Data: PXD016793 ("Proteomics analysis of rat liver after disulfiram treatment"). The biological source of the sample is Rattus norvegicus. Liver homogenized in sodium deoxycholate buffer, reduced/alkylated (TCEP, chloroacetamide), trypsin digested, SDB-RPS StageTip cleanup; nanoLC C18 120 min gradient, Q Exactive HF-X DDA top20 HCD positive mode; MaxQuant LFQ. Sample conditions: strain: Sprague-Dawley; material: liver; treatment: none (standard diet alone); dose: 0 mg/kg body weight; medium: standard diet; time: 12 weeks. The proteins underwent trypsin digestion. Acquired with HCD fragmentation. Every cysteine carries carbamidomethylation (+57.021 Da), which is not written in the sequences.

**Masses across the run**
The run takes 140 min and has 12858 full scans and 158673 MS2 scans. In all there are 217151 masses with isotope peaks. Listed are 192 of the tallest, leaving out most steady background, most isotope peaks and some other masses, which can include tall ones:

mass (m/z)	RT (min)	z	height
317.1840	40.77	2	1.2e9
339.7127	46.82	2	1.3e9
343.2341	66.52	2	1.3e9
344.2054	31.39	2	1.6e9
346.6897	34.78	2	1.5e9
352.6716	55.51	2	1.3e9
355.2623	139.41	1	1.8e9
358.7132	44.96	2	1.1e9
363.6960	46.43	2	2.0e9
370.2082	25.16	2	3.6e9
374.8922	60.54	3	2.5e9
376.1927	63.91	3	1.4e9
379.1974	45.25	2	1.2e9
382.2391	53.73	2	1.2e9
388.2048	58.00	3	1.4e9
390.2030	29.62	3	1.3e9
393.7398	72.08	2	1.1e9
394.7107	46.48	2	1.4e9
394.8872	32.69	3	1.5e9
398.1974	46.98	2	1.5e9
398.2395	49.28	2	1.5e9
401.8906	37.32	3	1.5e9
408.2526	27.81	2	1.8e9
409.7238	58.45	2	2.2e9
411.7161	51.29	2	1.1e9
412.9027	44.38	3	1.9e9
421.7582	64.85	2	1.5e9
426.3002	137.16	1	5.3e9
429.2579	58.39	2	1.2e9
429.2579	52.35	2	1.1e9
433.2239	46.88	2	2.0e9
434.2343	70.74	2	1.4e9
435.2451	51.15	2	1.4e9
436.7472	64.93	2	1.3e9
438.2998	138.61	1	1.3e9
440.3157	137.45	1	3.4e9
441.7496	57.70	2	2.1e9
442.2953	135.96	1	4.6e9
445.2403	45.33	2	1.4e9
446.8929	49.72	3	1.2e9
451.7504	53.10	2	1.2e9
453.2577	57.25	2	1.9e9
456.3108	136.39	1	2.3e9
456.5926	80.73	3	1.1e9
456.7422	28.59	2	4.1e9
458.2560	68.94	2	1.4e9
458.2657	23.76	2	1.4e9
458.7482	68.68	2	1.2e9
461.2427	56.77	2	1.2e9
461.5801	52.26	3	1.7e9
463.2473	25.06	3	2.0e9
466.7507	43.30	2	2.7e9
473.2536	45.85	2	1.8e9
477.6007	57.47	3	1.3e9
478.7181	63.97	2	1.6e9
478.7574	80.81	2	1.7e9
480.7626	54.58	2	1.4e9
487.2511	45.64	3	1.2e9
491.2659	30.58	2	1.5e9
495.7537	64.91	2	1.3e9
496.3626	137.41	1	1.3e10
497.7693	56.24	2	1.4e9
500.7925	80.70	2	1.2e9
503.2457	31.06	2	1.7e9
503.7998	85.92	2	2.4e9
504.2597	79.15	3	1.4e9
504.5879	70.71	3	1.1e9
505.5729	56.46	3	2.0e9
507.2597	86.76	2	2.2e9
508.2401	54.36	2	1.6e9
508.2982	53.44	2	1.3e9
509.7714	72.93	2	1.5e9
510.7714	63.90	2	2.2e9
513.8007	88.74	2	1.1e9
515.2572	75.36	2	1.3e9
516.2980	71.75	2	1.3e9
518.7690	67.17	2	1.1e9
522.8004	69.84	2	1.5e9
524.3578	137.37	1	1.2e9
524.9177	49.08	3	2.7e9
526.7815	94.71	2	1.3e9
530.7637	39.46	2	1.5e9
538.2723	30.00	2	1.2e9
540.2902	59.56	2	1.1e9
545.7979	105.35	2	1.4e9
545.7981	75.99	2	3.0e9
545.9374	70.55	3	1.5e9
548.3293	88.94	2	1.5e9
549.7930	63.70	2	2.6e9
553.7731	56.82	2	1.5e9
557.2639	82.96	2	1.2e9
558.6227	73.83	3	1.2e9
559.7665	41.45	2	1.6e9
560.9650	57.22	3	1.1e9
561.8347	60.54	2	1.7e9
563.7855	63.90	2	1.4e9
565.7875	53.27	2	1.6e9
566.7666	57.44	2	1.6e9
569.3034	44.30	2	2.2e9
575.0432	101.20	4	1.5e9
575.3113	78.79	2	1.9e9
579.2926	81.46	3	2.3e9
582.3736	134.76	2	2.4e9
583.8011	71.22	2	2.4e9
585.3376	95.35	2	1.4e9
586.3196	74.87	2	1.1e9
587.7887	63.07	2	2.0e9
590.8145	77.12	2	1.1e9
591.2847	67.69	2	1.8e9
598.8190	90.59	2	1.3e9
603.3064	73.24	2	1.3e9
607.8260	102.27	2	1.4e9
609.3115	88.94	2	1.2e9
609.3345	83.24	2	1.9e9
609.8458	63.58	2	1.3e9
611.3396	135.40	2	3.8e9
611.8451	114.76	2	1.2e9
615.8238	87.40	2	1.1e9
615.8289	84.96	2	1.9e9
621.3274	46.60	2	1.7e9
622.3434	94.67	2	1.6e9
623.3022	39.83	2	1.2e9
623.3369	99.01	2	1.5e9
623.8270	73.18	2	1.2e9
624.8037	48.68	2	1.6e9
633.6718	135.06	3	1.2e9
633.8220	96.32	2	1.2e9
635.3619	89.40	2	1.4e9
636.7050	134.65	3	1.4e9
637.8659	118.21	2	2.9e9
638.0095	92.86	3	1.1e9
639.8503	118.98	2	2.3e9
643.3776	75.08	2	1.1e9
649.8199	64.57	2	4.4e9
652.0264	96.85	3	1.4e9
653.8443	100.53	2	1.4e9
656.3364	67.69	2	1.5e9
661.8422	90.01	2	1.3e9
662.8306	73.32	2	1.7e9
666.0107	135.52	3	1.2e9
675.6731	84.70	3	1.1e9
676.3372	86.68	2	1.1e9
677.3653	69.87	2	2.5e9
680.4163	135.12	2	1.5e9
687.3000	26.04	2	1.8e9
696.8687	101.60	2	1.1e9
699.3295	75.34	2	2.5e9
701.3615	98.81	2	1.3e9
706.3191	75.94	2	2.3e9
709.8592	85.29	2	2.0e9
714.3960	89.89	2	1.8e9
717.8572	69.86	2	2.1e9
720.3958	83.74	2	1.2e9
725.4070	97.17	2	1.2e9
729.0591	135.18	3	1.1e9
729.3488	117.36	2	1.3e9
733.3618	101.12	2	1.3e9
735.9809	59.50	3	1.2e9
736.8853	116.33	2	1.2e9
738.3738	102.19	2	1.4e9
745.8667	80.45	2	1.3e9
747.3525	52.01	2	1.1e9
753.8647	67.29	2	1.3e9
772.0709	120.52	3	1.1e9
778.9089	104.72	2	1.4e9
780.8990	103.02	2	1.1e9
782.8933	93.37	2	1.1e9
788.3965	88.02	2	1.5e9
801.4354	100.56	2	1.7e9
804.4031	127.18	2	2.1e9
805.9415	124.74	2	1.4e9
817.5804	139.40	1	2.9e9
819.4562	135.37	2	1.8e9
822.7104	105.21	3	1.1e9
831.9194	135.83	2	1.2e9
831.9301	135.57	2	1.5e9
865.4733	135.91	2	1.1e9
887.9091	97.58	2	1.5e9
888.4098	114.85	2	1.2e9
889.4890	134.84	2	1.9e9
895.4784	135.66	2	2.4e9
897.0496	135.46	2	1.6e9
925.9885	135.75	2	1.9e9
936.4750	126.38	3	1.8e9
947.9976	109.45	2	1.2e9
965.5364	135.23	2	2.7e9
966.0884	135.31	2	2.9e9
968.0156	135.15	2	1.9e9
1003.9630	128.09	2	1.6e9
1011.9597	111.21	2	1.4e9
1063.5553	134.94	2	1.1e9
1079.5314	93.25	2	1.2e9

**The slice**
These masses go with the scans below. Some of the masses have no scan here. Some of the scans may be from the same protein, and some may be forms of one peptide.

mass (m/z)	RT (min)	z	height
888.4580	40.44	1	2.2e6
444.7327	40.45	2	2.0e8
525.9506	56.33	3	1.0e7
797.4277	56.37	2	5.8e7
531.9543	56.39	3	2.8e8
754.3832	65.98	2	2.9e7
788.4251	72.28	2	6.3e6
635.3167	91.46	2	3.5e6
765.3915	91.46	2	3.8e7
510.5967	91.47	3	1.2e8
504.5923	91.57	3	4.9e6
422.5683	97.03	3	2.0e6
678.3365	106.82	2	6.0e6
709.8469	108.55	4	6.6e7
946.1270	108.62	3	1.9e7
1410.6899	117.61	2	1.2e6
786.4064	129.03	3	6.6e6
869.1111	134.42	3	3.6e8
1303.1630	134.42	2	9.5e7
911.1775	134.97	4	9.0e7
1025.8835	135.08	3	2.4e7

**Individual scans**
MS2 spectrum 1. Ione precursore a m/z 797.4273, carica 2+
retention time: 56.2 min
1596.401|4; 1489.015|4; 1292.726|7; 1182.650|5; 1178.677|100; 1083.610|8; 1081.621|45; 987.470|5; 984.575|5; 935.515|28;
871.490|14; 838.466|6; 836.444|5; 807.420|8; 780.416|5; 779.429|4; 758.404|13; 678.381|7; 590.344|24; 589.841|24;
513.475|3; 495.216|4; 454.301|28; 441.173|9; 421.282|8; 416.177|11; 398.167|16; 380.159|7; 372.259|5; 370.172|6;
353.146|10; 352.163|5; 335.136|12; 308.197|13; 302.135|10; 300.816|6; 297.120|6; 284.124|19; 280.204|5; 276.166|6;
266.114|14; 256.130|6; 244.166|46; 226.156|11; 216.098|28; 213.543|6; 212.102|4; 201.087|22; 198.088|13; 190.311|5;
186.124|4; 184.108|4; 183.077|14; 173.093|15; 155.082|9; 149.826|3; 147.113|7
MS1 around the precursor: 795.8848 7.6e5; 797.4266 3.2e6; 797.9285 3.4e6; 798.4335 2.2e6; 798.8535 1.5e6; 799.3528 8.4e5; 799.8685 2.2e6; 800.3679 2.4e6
ID: EATNPPIIQEEKPK
Confidence: 0.99
Peak assignments: 147.113 (y1), 173.093 (a2), 183.077 (b2-H2O), 184.108 (int(NP-CO)), 198.088 (int(TN-H2O)), 201.087 (b2), 212.102 (int(NP)), 216.098 (int(TN)), 226.156 (y2-H2O), 244.166 (y2), 284.124 (b3-H2O), 302.135 (b3), 308.197 (int(PPI)), 372.259 (y3), 398.167 (b4-H2O), 416.177 (b4), 421.282 (int(PPII)), 495.216 (b5-H2O), 589.841 (y10²⁺), 590.344 (y10²⁺+i), 678.381 (int(PPIIQE)), 758.404 (y6), 836.444 (b8), 871.490 (y7), 984.575 (y8), 1081.621 (y9), 1178.677 (y10), 1292.726 (y11)

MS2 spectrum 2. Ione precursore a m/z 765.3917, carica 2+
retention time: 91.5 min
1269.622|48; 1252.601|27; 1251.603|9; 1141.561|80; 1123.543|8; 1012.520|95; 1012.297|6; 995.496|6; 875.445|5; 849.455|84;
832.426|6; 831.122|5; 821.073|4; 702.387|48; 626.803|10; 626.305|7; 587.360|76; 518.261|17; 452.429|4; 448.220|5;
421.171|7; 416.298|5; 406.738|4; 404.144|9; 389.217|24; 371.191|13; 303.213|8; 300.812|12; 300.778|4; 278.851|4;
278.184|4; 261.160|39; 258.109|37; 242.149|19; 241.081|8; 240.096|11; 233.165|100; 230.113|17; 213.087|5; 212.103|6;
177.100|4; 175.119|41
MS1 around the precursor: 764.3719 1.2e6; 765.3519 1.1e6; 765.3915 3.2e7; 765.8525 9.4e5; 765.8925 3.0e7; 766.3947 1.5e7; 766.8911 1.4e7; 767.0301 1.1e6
ID: FLQEYFDGNLKR
Confidence: 0.99
Peak assignments: 175.119 (y1), 230.113 (int(QE-CO)), 233.165 (a2), 240.096 (int(QE-H2O)), 242.149 (int(LQ)), 258.109 (int(QE)), 261.160 (b2), 303.213 (y2), 371.191 (int(LQE)), 389.217 (b3), 416.298 (y3), 421.171 (int(QEY)), 518.261 (b4), 587.360 (y5), 626.305 (y10-H2O²⁺), 626.803 (y10-NH3²⁺), 702.387 (y6), 832.426 (y7-NH3), 849.455 (y7), 995.496 (y8-NH3), 1012.520 (y8), 1123.543 (y9-H2O), 1141.561 (y9), 1251.603 (y10-H2O), 1252.601 (y10-NH3), 1269.622 (y10)

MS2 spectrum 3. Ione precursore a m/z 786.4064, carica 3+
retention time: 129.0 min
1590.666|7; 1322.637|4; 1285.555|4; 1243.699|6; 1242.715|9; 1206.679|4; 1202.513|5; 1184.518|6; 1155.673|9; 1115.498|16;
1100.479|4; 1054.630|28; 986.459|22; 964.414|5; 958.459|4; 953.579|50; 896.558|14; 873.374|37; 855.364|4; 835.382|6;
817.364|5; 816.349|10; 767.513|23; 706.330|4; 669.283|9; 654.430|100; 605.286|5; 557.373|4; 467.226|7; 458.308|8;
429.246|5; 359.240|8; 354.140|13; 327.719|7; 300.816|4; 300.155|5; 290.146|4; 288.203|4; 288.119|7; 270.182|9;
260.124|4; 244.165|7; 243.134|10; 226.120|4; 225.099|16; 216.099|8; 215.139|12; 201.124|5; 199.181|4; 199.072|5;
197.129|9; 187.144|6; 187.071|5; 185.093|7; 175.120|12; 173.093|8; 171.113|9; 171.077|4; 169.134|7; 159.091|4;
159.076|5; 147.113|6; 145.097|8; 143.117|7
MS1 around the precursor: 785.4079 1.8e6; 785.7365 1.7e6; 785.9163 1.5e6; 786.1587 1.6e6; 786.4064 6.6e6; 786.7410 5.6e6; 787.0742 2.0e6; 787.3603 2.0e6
ID: SHELSDFGLESTTGEIPVVAIR
Confidence: 0.99
Peak assignments: 143.117 (int(GL-CO)), 159.076 (int(TG)), 169.134 (int(PV-CO)), 171.113 (int(GL)), 175.120 (y1), 187.071 (int(GE)), 197.129 (int(PV)), 201.124 (int(LS)), 215.139 (int(EL-CO)), 225.099 (b2), 243.134 (int(EL)), 260.124 (int(TTG)), 270.182 (int(VVA)), 288.119 (int(TGE)), 288.203 (y2), 300.155 (int(GLE)), 327.719 (y6²⁺), 354.140 (b3), 359.240 (y3), 458.308 (y4), 467.226 (b4), 557.373 (y5), 654.430 (y6), 669.283 (b6), 767.513 (y7), 816.349 (b7), 855.364 (b8-H2O), 873.374 (b8), 896.558 (y8), 953.579 (y9), 958.459 (a9), 986.459 (b9), 1054.630 (y10), 1115.498 (b10), 1155.673 (y11), 1184.518 (b11-H2O), 1242.715 (y12)

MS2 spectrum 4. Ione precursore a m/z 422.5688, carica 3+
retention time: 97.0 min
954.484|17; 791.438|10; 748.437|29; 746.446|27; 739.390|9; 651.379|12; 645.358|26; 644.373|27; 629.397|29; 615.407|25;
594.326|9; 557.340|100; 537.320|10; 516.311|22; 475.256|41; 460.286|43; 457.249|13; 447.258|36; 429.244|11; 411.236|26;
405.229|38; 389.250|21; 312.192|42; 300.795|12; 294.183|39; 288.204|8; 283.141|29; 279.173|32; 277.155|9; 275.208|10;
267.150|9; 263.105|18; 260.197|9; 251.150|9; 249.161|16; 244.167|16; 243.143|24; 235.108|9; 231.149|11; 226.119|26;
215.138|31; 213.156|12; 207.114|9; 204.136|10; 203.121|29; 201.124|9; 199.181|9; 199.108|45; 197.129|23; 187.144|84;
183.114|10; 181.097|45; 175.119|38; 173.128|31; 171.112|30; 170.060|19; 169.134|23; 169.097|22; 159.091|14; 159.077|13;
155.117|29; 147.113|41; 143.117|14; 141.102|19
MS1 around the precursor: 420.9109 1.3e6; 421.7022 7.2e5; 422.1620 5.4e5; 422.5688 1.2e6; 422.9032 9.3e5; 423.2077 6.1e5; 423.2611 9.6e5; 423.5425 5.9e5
ID: PTIYFSPANKK
Confidence: 0.99
Peak assignments: 147.113 (y1), 171.112 (a2), 181.097 (b2-H2O), 199.108 (b2), 275.208 (y2), 279.173 (y5²⁺), 283.141 (int(PAN)), 294.183 (b3-H2O), 312.192 (b3), 389.250 (y3), 411.236 (int(PANK)), 447.258 (a4), 457.249 (b4-H2O), 460.286 (y4), 475.256 (b4), 557.340 (y5), 644.373 (y6), 791.438 (y7)

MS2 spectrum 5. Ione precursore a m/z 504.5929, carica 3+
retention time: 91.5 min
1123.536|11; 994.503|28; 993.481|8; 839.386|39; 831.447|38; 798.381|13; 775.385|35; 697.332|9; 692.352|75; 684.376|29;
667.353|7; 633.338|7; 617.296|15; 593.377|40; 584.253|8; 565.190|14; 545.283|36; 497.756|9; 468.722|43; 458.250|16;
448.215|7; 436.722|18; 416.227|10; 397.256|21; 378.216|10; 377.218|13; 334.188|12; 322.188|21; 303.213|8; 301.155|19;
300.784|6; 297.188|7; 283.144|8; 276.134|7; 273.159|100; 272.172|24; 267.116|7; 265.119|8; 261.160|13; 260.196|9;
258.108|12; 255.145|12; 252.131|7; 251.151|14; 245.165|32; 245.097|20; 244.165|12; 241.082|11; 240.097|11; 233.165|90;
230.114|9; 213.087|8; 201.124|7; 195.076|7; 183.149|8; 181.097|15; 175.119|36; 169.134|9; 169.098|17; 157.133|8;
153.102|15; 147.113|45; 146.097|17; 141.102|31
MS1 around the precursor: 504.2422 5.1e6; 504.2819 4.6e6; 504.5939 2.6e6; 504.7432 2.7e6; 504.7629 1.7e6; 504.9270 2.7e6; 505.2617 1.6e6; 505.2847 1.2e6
Against scan 2, this peptide measures about 18.01 Da lighter. The peaks in common include that scan's b2, y1 and y2. Shifted by that mass: scan 2's y6 to 684.376, y7 to 831.447, y8 to 994.503, y9 to 1123.536.
ID: FLQEYFD(-18.01)GNLKR
Confidence: 0.85
Alternative assignments: another sequence or form (0.15)
Peak assignments: 175.119 (y1), 233.165 (a2), 261.160 (b2), 303.213 (y2), 416.227 (y7²⁺), 497.756 (y8²⁺), 617.296 (y10-H2O²⁺), 667.353 (y6-NH3), 684.376 (y6), 831.447 (y7), 994.503 (y8), 1123.536 (y9)

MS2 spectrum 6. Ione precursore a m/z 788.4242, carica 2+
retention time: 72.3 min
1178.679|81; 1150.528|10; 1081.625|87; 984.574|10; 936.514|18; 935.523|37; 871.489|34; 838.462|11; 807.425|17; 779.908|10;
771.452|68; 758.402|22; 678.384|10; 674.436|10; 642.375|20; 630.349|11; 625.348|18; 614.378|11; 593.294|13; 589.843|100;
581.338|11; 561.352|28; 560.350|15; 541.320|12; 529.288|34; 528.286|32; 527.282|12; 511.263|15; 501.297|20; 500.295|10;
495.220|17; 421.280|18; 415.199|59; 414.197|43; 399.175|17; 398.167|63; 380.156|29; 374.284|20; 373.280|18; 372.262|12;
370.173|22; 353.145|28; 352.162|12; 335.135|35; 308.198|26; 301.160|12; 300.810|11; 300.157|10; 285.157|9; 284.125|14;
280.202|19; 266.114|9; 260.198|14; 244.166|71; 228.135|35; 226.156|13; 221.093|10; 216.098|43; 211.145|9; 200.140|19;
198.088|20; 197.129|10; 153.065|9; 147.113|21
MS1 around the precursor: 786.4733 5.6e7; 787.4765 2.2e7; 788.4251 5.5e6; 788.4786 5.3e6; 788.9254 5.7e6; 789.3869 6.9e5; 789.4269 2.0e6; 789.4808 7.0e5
Compared with scan 1, the neutral mass is about 18.01 Da lighter. Recurring here: scan 1's y2, y3, y6, y7, y8, y9, y10 and y10²⁺. Moved by the same mass: that scan's b3 to 284.125, b4 to 398.167.
ID: (-18.01)-EATNPPIIQEEKPK
Confidence: 0.70
Alternative assignments: another sequence or form (0.30)
Peak assignments: 147.113 (y1), 198.088 (int(TN-H2O)), 211.145 (int(PI)), 216.098 (int(TN)), 226.156 (y2-H2O), 244.166 (y2), 266.114 (b3-H2O), 284.125 (b3), 308.198 (int(PPI)), 370.173 (a4), 372.262 (y3), 380.156 (b4-H2O), 398.167 (b4), 421.280 (int(PPII)), 495.220 (b5), 541.320 (y9²⁺), 589.843 (y10²⁺), 630.349 (y5), 678.384 (int(PPIIQE)), 758.402 (y6), 779.908 (p-NH3²⁺), 871.489 (y7), 984.574 (y8), 1081.625 (y9), 1178.679 (y10)

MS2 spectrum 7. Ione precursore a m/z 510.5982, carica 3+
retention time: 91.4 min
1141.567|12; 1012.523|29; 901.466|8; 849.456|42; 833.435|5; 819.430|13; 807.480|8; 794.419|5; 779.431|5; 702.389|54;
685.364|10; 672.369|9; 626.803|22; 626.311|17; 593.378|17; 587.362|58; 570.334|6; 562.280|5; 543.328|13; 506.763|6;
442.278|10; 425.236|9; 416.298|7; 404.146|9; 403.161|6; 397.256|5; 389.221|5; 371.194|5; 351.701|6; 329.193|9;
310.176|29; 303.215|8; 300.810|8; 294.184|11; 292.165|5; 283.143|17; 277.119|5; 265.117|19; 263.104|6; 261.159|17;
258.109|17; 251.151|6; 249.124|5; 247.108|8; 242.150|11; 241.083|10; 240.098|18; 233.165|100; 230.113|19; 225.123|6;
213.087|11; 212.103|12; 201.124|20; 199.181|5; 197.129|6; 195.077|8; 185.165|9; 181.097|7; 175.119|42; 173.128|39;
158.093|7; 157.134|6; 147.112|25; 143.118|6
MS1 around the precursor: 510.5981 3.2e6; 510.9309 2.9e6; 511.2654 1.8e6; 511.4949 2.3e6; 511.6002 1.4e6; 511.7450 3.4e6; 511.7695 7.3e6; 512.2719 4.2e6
Same neutral mass as scan 2, in a different charge state and at about the same time. Shared peaks include that scan's y1, y2, y3, y5, y6, y7, y8 and y9.
ID: FLQEYFDGNLKR
Confidence: 0.99
Peak assignments: 158.093 (y1-NH3), 175.119 (y1), 230.113 (int(QE-CO)), 233.165 (a2), 240.098 (int(QE-H2O)), 242.150 (int(LQ)), 258.109 (int(QE)), 261.159 (b2), 263.104 (int(FD)), 294.184 (y5²⁺), 303.215 (y2), 351.701 (y6²⁺), 371.194 (int(LQE)), 389.221 (b3), 416.298 (y3), 425.236 (y7²⁺), 506.763 (y8²⁺), 562.280 (y9-H2O²⁺), 570.334 (y5-NH3), 587.362 (y5), 626.311 (y10-H2O²⁺), 626.803 (y10-NH3²⁺), 685.364 (y6-NH3), 702.389 (y6), 849.456 (y7), 1012.523 (y8), 1141.567 (y9)

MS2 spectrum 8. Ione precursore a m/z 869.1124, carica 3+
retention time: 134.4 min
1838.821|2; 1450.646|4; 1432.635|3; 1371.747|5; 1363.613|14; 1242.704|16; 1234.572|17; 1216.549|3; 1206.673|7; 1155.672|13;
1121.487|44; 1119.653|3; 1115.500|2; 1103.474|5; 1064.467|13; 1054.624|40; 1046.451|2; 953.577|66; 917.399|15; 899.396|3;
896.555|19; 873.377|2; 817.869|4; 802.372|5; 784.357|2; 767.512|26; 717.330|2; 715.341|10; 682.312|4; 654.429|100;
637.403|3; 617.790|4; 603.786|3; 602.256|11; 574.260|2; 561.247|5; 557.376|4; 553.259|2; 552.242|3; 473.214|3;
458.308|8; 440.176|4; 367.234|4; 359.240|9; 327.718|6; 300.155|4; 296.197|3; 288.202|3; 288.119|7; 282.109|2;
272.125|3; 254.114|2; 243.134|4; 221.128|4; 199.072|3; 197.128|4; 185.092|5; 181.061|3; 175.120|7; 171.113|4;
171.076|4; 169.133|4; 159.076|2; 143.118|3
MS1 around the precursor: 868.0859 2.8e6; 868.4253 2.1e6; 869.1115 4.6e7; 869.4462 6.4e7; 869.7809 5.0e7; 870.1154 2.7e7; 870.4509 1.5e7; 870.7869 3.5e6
Against scan 3, this peptide measures about 248.12 Da heavier. Recurring here: scan 3's y6, y6²⁺, y7, y8, y9, y10, y11 and y12. Shifted by that mass: scan 3's b2 to 473.214 (b4 here), b3 to 602.256 (b5 here), b4 to 715.341 (b6 here), b6 to 917.399 (b8 here), b7 to 1064.467 (b9 here).
ID: TFSHELSDFGLESTTGEIPVVAIR
Confidence: 0.99
Peak assignments: 143.118 (int(GL-CO)), 159.076 (int(TG)), 169.133 (int(PV-CO)), 171.113 (int(GL)), 175.120 (y1), 197.128 (int(PV)), 221.128 (a2), 243.134 (int(EL)), 288.119 (int(TGE)), 288.202 (y2), 296.197 (int(PVV)), 300.155 (int(GLE)), 327.718 (y6²⁺), 359.240 (y3), 367.234 (int(PVVA)), 458.308 (y4), 473.214 (b4), 552.242 (b10-H2O²⁺), 557.376 (y5), 561.247 (b10²⁺), 574.260 (a5), 602.256 (b5), 617.790 (b11²⁺), 637.403 (y6-NH3), 654.429 (y6), 682.312 (b12²⁺), 715.341 (b6), 767.512 (y7), 784.357 (b7-H2O), 802.372 (b7), 817.869 (b15-H2O²⁺), 896.555 (y8), 899.396 (b8-H2O), 917.399 (b8), 953.577 (y9), 1046.451 (b9-H2O), 1054.624 (y10), 1064.467 (b9), 1103.474 (b10-H2O), 1121.487 (b10), 1155.672 (y11), 1234.572 (b11), 1242.704 (y12), 1363.613 (b12), 1371.747 (y13), 1432.635 (b13-H2O), 1450.646 (b13), 1838.821 (b17)

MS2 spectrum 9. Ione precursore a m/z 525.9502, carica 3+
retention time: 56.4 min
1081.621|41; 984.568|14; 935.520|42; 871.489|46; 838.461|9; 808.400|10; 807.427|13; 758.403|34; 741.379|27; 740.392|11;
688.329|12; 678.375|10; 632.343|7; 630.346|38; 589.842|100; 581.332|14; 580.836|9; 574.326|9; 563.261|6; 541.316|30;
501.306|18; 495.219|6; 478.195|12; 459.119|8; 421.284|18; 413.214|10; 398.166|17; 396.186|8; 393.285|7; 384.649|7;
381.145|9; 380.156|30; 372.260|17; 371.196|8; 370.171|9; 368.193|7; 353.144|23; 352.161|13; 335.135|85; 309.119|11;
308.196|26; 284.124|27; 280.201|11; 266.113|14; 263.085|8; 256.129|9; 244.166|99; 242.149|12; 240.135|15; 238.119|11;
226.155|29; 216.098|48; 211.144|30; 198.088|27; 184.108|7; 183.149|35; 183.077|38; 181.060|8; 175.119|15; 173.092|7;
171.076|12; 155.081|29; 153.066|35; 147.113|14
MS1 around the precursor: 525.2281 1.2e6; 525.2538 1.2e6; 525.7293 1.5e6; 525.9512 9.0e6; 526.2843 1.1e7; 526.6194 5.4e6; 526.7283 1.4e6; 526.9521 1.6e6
Compared with scan 1, the neutral mass is about 18.01 Da lighter. Shared peaks include scan 1's y1, y2, y3, y6, y7, y8, y9 and y10²⁺. Moved by the same mass: scan 1's b2 to 183.077, b3 to 284.124, b4 to 398.166.
ID: (-18.01)-EATNPPIIQEEKPK
Confidence: 0.70
Alternative assignments: another sequence or form (0.30)
Peak assignments: 147.113 (y1), 155.081 (a2), 173.092 (int(AT)), 183.077 (b2), 183.149 (int(PI-CO)), 198.088 (int(TN-H2O)), 211.144 (int(PI)), 216.098 (int(TN)), 226.155 (y2-H2O), 242.149 (y4-H2O²⁺), 244.166 (y2), 256.129 (a3), 266.113 (b3-H2O), 284.124 (b3), 308.196 (int(PPI)), 370.171 (a4), 371.196 (y6-NH3²⁺), 372.260 (y3), 380.156 (b4-H2O), 398.166 (b4), 421.284 (int(PPII)), 478.195 (b5-NH3), 495.219 (b5), 501.306 (y4), 541.316 (y9²⁺), 580.836 (y10-H2O²⁺), 581.332 (y10-NH3²⁺), 589.842 (y10²⁺), 630.346 (y5), 688.329 (b7-NH3), 740.392 (y6-H2O), 741.379 (y6-NH3), 758.403 (y6), 871.489 (y7), 984.568 (y8), 1081.621 (y9)

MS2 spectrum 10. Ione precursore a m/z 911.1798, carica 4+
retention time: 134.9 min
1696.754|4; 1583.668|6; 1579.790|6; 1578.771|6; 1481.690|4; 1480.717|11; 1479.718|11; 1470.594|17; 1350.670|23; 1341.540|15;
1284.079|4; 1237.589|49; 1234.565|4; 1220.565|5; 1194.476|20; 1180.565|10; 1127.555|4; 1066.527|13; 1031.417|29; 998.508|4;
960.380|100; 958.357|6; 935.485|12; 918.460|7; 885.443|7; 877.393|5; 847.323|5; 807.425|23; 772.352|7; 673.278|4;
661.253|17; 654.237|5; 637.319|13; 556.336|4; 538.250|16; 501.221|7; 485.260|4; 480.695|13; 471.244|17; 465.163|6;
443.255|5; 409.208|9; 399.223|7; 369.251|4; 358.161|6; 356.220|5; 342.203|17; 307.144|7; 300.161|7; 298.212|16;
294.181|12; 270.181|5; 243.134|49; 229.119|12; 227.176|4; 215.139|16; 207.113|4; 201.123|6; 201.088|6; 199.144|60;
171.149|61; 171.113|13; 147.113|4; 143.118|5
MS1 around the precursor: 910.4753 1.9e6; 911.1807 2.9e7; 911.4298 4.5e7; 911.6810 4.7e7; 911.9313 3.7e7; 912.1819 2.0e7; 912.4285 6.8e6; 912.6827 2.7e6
ID: VVVAESFDDIVNAEDKDVLIEFYAPW(+15.99)CGHCK
Confidence: 0.45
Alternative assignments: VVVAESFDDIVNAEDKDVLIEFYAP(+15.99)WCGHCK (0.45)
Peak assignments under the best match: 143.118 (int(VA-CO)), 147.113 (y1), 171.113 (int(VA)), 171.149 (a2), 199.144 (b2), 201.088 (int(AE)), 201.123 (int(DI-CO)), 215.139 (int(IE-CO)), 227.176 (int(LI)), 229.119 (int(DI)), 243.134 (int(IE)), 270.181 (int(VVA)), 298.212 (b3), 307.144 (y2), 356.220 (int(LIE)), 369.251 (b4), 399.223 (int(VVAE)), 465.163 (int(SFDD)), 480.695 (y7²⁺), 501.221 (y4), 661.253 (y5), 960.380 (y7), 1031.417 (y8), 1194.476 (y9), 1234.565 (y20²⁺), 1284.079 (y21²⁺), 1341.540 (y10), 1470.594 (y11), 1583.668 (y12), 1696.754 (y13)

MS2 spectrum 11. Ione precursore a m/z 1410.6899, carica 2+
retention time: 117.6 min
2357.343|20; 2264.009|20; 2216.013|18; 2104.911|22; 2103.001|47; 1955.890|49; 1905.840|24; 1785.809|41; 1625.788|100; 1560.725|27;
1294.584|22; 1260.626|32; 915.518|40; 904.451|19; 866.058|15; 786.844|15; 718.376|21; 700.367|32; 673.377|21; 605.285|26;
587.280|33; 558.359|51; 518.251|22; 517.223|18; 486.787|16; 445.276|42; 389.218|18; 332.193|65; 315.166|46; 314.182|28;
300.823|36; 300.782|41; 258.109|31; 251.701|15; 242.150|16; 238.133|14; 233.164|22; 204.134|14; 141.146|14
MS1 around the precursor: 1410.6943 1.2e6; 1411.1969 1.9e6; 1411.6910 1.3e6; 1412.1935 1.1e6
ID: FIQESIFGLCPHMTEDNKDLIQGK
Confidence: 0.99
Peak assignments: 204.134 (y2), 233.164 (a2), 242.150 (int(IQ)), 258.109 (int(QE)), 314.182 (y3-H2O), 315.166 (y3-NH3), 332.193 (y3), 389.218 (b3), 445.276 (y4), 518.251 (b4), 558.359 (y5), 587.280 (b5-H2O), 605.285 (b5), 673.377 (y6), 700.367 (b6-H2O), 718.376 (b6), 904.451 (b8-H2O), 915.518 (y8), 1260.626 (y11), 1560.725 (b13), 1625.788 (y14), 1785.809 (y15), 1905.840 (b16), 2103.001 (y18)

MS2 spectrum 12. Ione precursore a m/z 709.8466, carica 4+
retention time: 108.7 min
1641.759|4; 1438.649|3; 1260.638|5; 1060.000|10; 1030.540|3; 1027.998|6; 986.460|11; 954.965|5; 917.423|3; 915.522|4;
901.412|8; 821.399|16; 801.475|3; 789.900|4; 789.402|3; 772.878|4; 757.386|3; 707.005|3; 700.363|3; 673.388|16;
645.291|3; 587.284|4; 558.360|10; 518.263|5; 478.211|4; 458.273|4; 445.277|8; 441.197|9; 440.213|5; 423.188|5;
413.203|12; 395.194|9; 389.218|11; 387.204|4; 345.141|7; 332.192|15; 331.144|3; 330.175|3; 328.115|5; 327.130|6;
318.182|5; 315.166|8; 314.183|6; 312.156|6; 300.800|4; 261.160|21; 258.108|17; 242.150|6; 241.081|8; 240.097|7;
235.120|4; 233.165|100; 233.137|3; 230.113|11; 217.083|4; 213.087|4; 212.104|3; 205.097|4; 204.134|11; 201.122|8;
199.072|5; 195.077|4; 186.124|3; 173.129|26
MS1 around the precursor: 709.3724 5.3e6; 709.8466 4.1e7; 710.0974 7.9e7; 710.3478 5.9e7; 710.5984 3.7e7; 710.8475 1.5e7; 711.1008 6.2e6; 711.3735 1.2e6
Compared with scan 11, the neutral mass is about 15.99 Da heavier. Recurring here: that scan's b4, y2, y3, y4, y5, y6, y8 and y11.
ID: FIQESIFGLCPHM(+15.99)TEDNKDLIQGK
Confidence: 0.99
Peak assignments: 173.129 (int(SI-CO)), 186.124 (y2-H2O), 199.072 (int(ES-H2O)), 201.122 (int(SI)), 204.134 (y2), 205.097 (int(FG)), 217.083 (int(ES)), 230.113 (int(QE-CO)), 233.165 (a2), 235.120 (int(PH)), 240.097 (int(QE-H2O)), 242.150 (int(IQ)), 258.108 (int(QE)), 261.160 (b2), 314.183 (y3-H2O), 315.166 (y3-NH3), 318.182 (int(IFG)), 327.130 (int(QES-H2O)), 331.144 (int(GLC)), 332.192 (y3), 345.141 (int(QES)), 387.204 (y10³⁺), 389.218 (b3), 445.277 (y4), 458.273 (y8²⁺), 478.211 (int(FGLC)), 518.263 (b4), 558.360 (y5), 587.284 (b5-H2O), 673.388 (y6), 700.363 (b6-H2O), 707.005 (y18³⁺), 772.878 (y13²⁺), 789.402 (y14-CH4SO²⁺), 789.900 (y14-CH4SO²⁺+i), 801.475 (y7), 821.399 (y14²⁺), 901.412 (y15²⁺), 915.522 (y8), 986.460 (y17²⁺), 1027.998 (y18-CH4SO²⁺), 1030.540 (y9), 1060.000 (y18²⁺), 1260.638 (y11)

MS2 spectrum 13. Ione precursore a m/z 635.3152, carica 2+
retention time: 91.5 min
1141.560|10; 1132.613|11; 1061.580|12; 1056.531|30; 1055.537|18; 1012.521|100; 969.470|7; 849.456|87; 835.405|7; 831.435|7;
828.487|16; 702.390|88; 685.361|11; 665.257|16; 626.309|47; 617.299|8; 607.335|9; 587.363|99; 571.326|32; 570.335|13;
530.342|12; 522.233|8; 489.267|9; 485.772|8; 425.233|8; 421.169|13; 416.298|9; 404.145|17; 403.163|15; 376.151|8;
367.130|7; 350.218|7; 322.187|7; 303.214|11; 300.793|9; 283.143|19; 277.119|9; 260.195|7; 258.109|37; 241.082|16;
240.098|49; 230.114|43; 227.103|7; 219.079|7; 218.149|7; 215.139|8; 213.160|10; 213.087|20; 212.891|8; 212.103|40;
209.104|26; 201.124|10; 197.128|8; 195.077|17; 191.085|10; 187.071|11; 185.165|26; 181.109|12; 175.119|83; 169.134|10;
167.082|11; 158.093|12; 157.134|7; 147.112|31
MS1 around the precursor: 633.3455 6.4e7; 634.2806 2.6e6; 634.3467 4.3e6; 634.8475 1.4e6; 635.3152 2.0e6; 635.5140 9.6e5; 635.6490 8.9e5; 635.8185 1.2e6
Relative to scan 2, this peptide measures about 260.15 Da lighter. The two peak together, so the shorter may have broken off the longer in the ion source. Recurring here: scan 2's y1, y2, y3, y5, y6, y7, y8 and y9. Moved by the same mass: scan 2's b4 to 258.109 (b2 here).
ID: QEYFDGNLKR
Confidence: 0.99
Peak assignments: 158.093 (y1-NH3), 175.119 (y1), 230.114 (a2), 240.098 (b2-H2O), 241.082 (b2-NH3), 258.109 (b2), 303.214 (y2), 403.163 (b3-H2O), 404.145 (b3-NH3), 416.298 (y3), 421.169 (b3), 425.233 (y7²⁺), 530.342 (y4), 570.335 (y5-NH3), 587.363 (y5), 626.309 (p-H2O²⁺), 665.257 (b5-H2O), 685.361 (y6-NH3), 702.390 (y6), 849.456 (y7), 1012.521 (y8), 1141.560 (y9)

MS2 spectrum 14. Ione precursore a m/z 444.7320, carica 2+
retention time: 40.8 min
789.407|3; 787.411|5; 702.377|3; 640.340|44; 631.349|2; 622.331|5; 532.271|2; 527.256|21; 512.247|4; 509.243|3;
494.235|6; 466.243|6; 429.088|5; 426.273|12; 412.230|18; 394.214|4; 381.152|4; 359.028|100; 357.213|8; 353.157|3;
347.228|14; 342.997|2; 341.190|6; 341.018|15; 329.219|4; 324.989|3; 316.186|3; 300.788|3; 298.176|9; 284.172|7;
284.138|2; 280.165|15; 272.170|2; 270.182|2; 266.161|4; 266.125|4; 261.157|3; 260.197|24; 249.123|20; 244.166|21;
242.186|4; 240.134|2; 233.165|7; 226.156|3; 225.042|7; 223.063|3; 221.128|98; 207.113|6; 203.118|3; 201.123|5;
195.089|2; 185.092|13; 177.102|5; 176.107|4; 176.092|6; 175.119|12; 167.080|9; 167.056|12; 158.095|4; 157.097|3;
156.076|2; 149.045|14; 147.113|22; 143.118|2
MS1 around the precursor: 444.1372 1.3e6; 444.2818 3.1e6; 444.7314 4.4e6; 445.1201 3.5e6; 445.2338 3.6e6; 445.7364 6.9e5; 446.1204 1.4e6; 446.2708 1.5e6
ID: TFLDAGHK
Confidence: 0.99
Peak assignments: 147.113 (y1), 221.128 (a2), 249.123 (b2), 266.125 (int(AGH)), 266.161 (y2-H2O), 284.172 (y2), 341.190 (y3), 381.152 (int(DAGH)), 412.230 (y4), 509.243 (y5-H2O), 527.256 (y5), 622.331 (y6-H2O), 640.340 (y6), 787.411 (y7)

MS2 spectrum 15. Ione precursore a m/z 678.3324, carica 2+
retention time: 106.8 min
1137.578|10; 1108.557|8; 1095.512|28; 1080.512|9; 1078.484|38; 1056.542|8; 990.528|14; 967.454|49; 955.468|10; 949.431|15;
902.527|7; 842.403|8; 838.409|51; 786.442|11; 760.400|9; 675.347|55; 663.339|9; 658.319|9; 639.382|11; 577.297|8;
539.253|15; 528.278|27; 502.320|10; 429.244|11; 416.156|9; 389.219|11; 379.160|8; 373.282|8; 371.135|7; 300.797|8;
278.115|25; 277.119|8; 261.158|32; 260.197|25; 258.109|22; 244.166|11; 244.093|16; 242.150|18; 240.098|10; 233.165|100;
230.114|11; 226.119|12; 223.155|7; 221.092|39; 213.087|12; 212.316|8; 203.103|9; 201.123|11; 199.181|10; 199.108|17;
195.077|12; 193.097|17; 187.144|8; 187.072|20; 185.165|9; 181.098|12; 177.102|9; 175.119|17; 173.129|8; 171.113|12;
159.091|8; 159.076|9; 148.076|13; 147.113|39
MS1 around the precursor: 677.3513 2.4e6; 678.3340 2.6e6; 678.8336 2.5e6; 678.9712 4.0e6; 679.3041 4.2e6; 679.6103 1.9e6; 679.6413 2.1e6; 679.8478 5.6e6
Relative to scan 5, this peptide measures about 156.11 Da lighter. Recurring here: scan 5's b2. Moved by the same mass: scan 5's y6 to 528.278 (y5 here), y7 to 675.347 (y6 here), y8 to 838.409 (y7 here).
ID: FLQEYFD(-18.01)GNLK
Confidence: 0.85
Alternative assignments: another sequence or form (0.15)
Peak assignments: 147.113 (y1), 230.114 (int(QE-CO)), 233.165 (a2), 240.098 (int(QE-H2O)), 242.150 (int(LQ)), 258.109 (int(QE)), 260.197 (y2), 261.158 (b2), 389.219 (b3), 416.156 (int(FD(-18.01)GN)), 528.278 (y5), 539.253 (y9-H2O²⁺), 658.319 (y6-NH3), 675.347 (y6), 838.409 (y7), 967.454 (y8), 1078.484 (y9-NH3), 1095.512 (y9)

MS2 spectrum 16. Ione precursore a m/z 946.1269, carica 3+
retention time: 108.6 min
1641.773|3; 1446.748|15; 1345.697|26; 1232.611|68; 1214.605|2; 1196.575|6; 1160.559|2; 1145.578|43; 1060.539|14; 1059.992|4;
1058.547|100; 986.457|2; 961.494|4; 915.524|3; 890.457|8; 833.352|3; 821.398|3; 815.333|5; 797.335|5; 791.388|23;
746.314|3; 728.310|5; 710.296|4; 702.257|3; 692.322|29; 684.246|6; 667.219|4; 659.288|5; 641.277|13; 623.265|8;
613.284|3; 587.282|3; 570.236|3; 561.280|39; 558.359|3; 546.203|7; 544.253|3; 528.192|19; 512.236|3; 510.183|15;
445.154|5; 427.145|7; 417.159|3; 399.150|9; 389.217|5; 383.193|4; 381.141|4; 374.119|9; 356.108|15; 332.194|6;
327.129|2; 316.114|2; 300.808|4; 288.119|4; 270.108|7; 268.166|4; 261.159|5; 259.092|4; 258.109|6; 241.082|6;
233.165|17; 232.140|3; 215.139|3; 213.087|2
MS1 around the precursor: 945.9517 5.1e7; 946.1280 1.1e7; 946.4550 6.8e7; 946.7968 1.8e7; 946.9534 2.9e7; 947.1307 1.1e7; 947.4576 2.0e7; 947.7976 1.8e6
The same neutral mass as scan 12, in a different charge state and at about the same time. Shared peaks include scan 12's b2, b3, y3, y5, y8, y14²⁺, y17²⁺ and y18²⁺.
ID: FIQESIFGLCPHM(+15.99)TEDNKDLIQGK
Confidence: 0.90
Peak assignments: 233.165 (a2), 261.159 (b2), 332.194 (y3), 389.217 (b3), 558.359 (y5), 587.282 (b5-H2O), 821.398 (y14²⁺), 915.524 (y8), 986.457 (y17²⁺), 1059.992 (y18²⁺), 1641.773 (y14)
Probably co-isolated: EEDATLSSPAVVMPTMGR (2+, m/z 945.95): 232.140 (y2), 259.092 (b2), 374.119 (b3), 445.154 (b4), 546.203 (b5), 561.280 (y5), 659.288 (b6), 692.322 (y6), 746.314 (b7), 791.388 (y7), 833.352 (b8), 890.457 (y8), 961.494 (y9), 1058.547 (y10), 1145.578 (y11), 1232.611 (y12), 1345.697 (y13), 1446.748 (y14)

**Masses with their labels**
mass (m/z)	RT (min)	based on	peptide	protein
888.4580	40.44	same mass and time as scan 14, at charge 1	TFLDAGHK	Pdia3
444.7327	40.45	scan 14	TFLDAGHK	Pdia3
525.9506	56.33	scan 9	(-18.01)-EATNPPIIQEEKPK (uncertain)	Pdia3, if the peptide is right
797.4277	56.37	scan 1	EATNPPIIQEEKPK	Pdia3
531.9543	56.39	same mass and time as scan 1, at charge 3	EATNPPIIQEEKPK	Pdia3
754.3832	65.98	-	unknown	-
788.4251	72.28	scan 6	(-18.01)-EATNPPIIQEEKPK (uncertain)	Pdia3, if the peptide is right
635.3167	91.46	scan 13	QEYFDGNLKR	Pdia3
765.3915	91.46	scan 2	FLQEYFDGNLKR	Pdia3
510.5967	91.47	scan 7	FLQEYFDGNLKR	Pdia3
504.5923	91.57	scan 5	FLQEYFD(-18.01)GNLKR	Pdia3
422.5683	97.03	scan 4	PTIYFSPANKK	Pdia3
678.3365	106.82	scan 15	FLQEYFD(-18.01)GNLK	Pdia3
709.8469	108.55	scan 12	FIQESIFGLCPHM(+15.99)TEDNKDLIQGK	Pdia3
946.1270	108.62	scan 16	FIQESIFGLCPHM(+15.99)TEDNKDLIQGK	Pdia3
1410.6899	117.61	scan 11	FIQESIFGLCPHMTEDNKDLIQGK	Pdia3
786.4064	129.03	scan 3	SHELSDFGLESTTGEIPVVAIR	Pdia3
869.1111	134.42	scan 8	TFSHELSDFGLESTTGEIPVVAIR	Pdia3
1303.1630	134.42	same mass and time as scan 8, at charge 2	TFSHELSDFGLESTTGEIPVVAIR	Pdia3
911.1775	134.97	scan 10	VVVAESFDDIVNAEDKDVLIEFYAPW(+15.99)CGHCK (site uncertain)	Pdia3
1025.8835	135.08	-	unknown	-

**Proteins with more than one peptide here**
- Scans 1, 2, 3, 4, 5, 7, 8, 10, 11, 12, 13, 14, 15 and 16: 10 peptides of Protein disulfide-isomerase A3 (Pdia3, P11598). These scans cover residues 235-258, 289-296, 306-329, 352-363, 380-410, 451-461 and 483-496 of its 505 residues. Scans 6 and 9 may belong here too.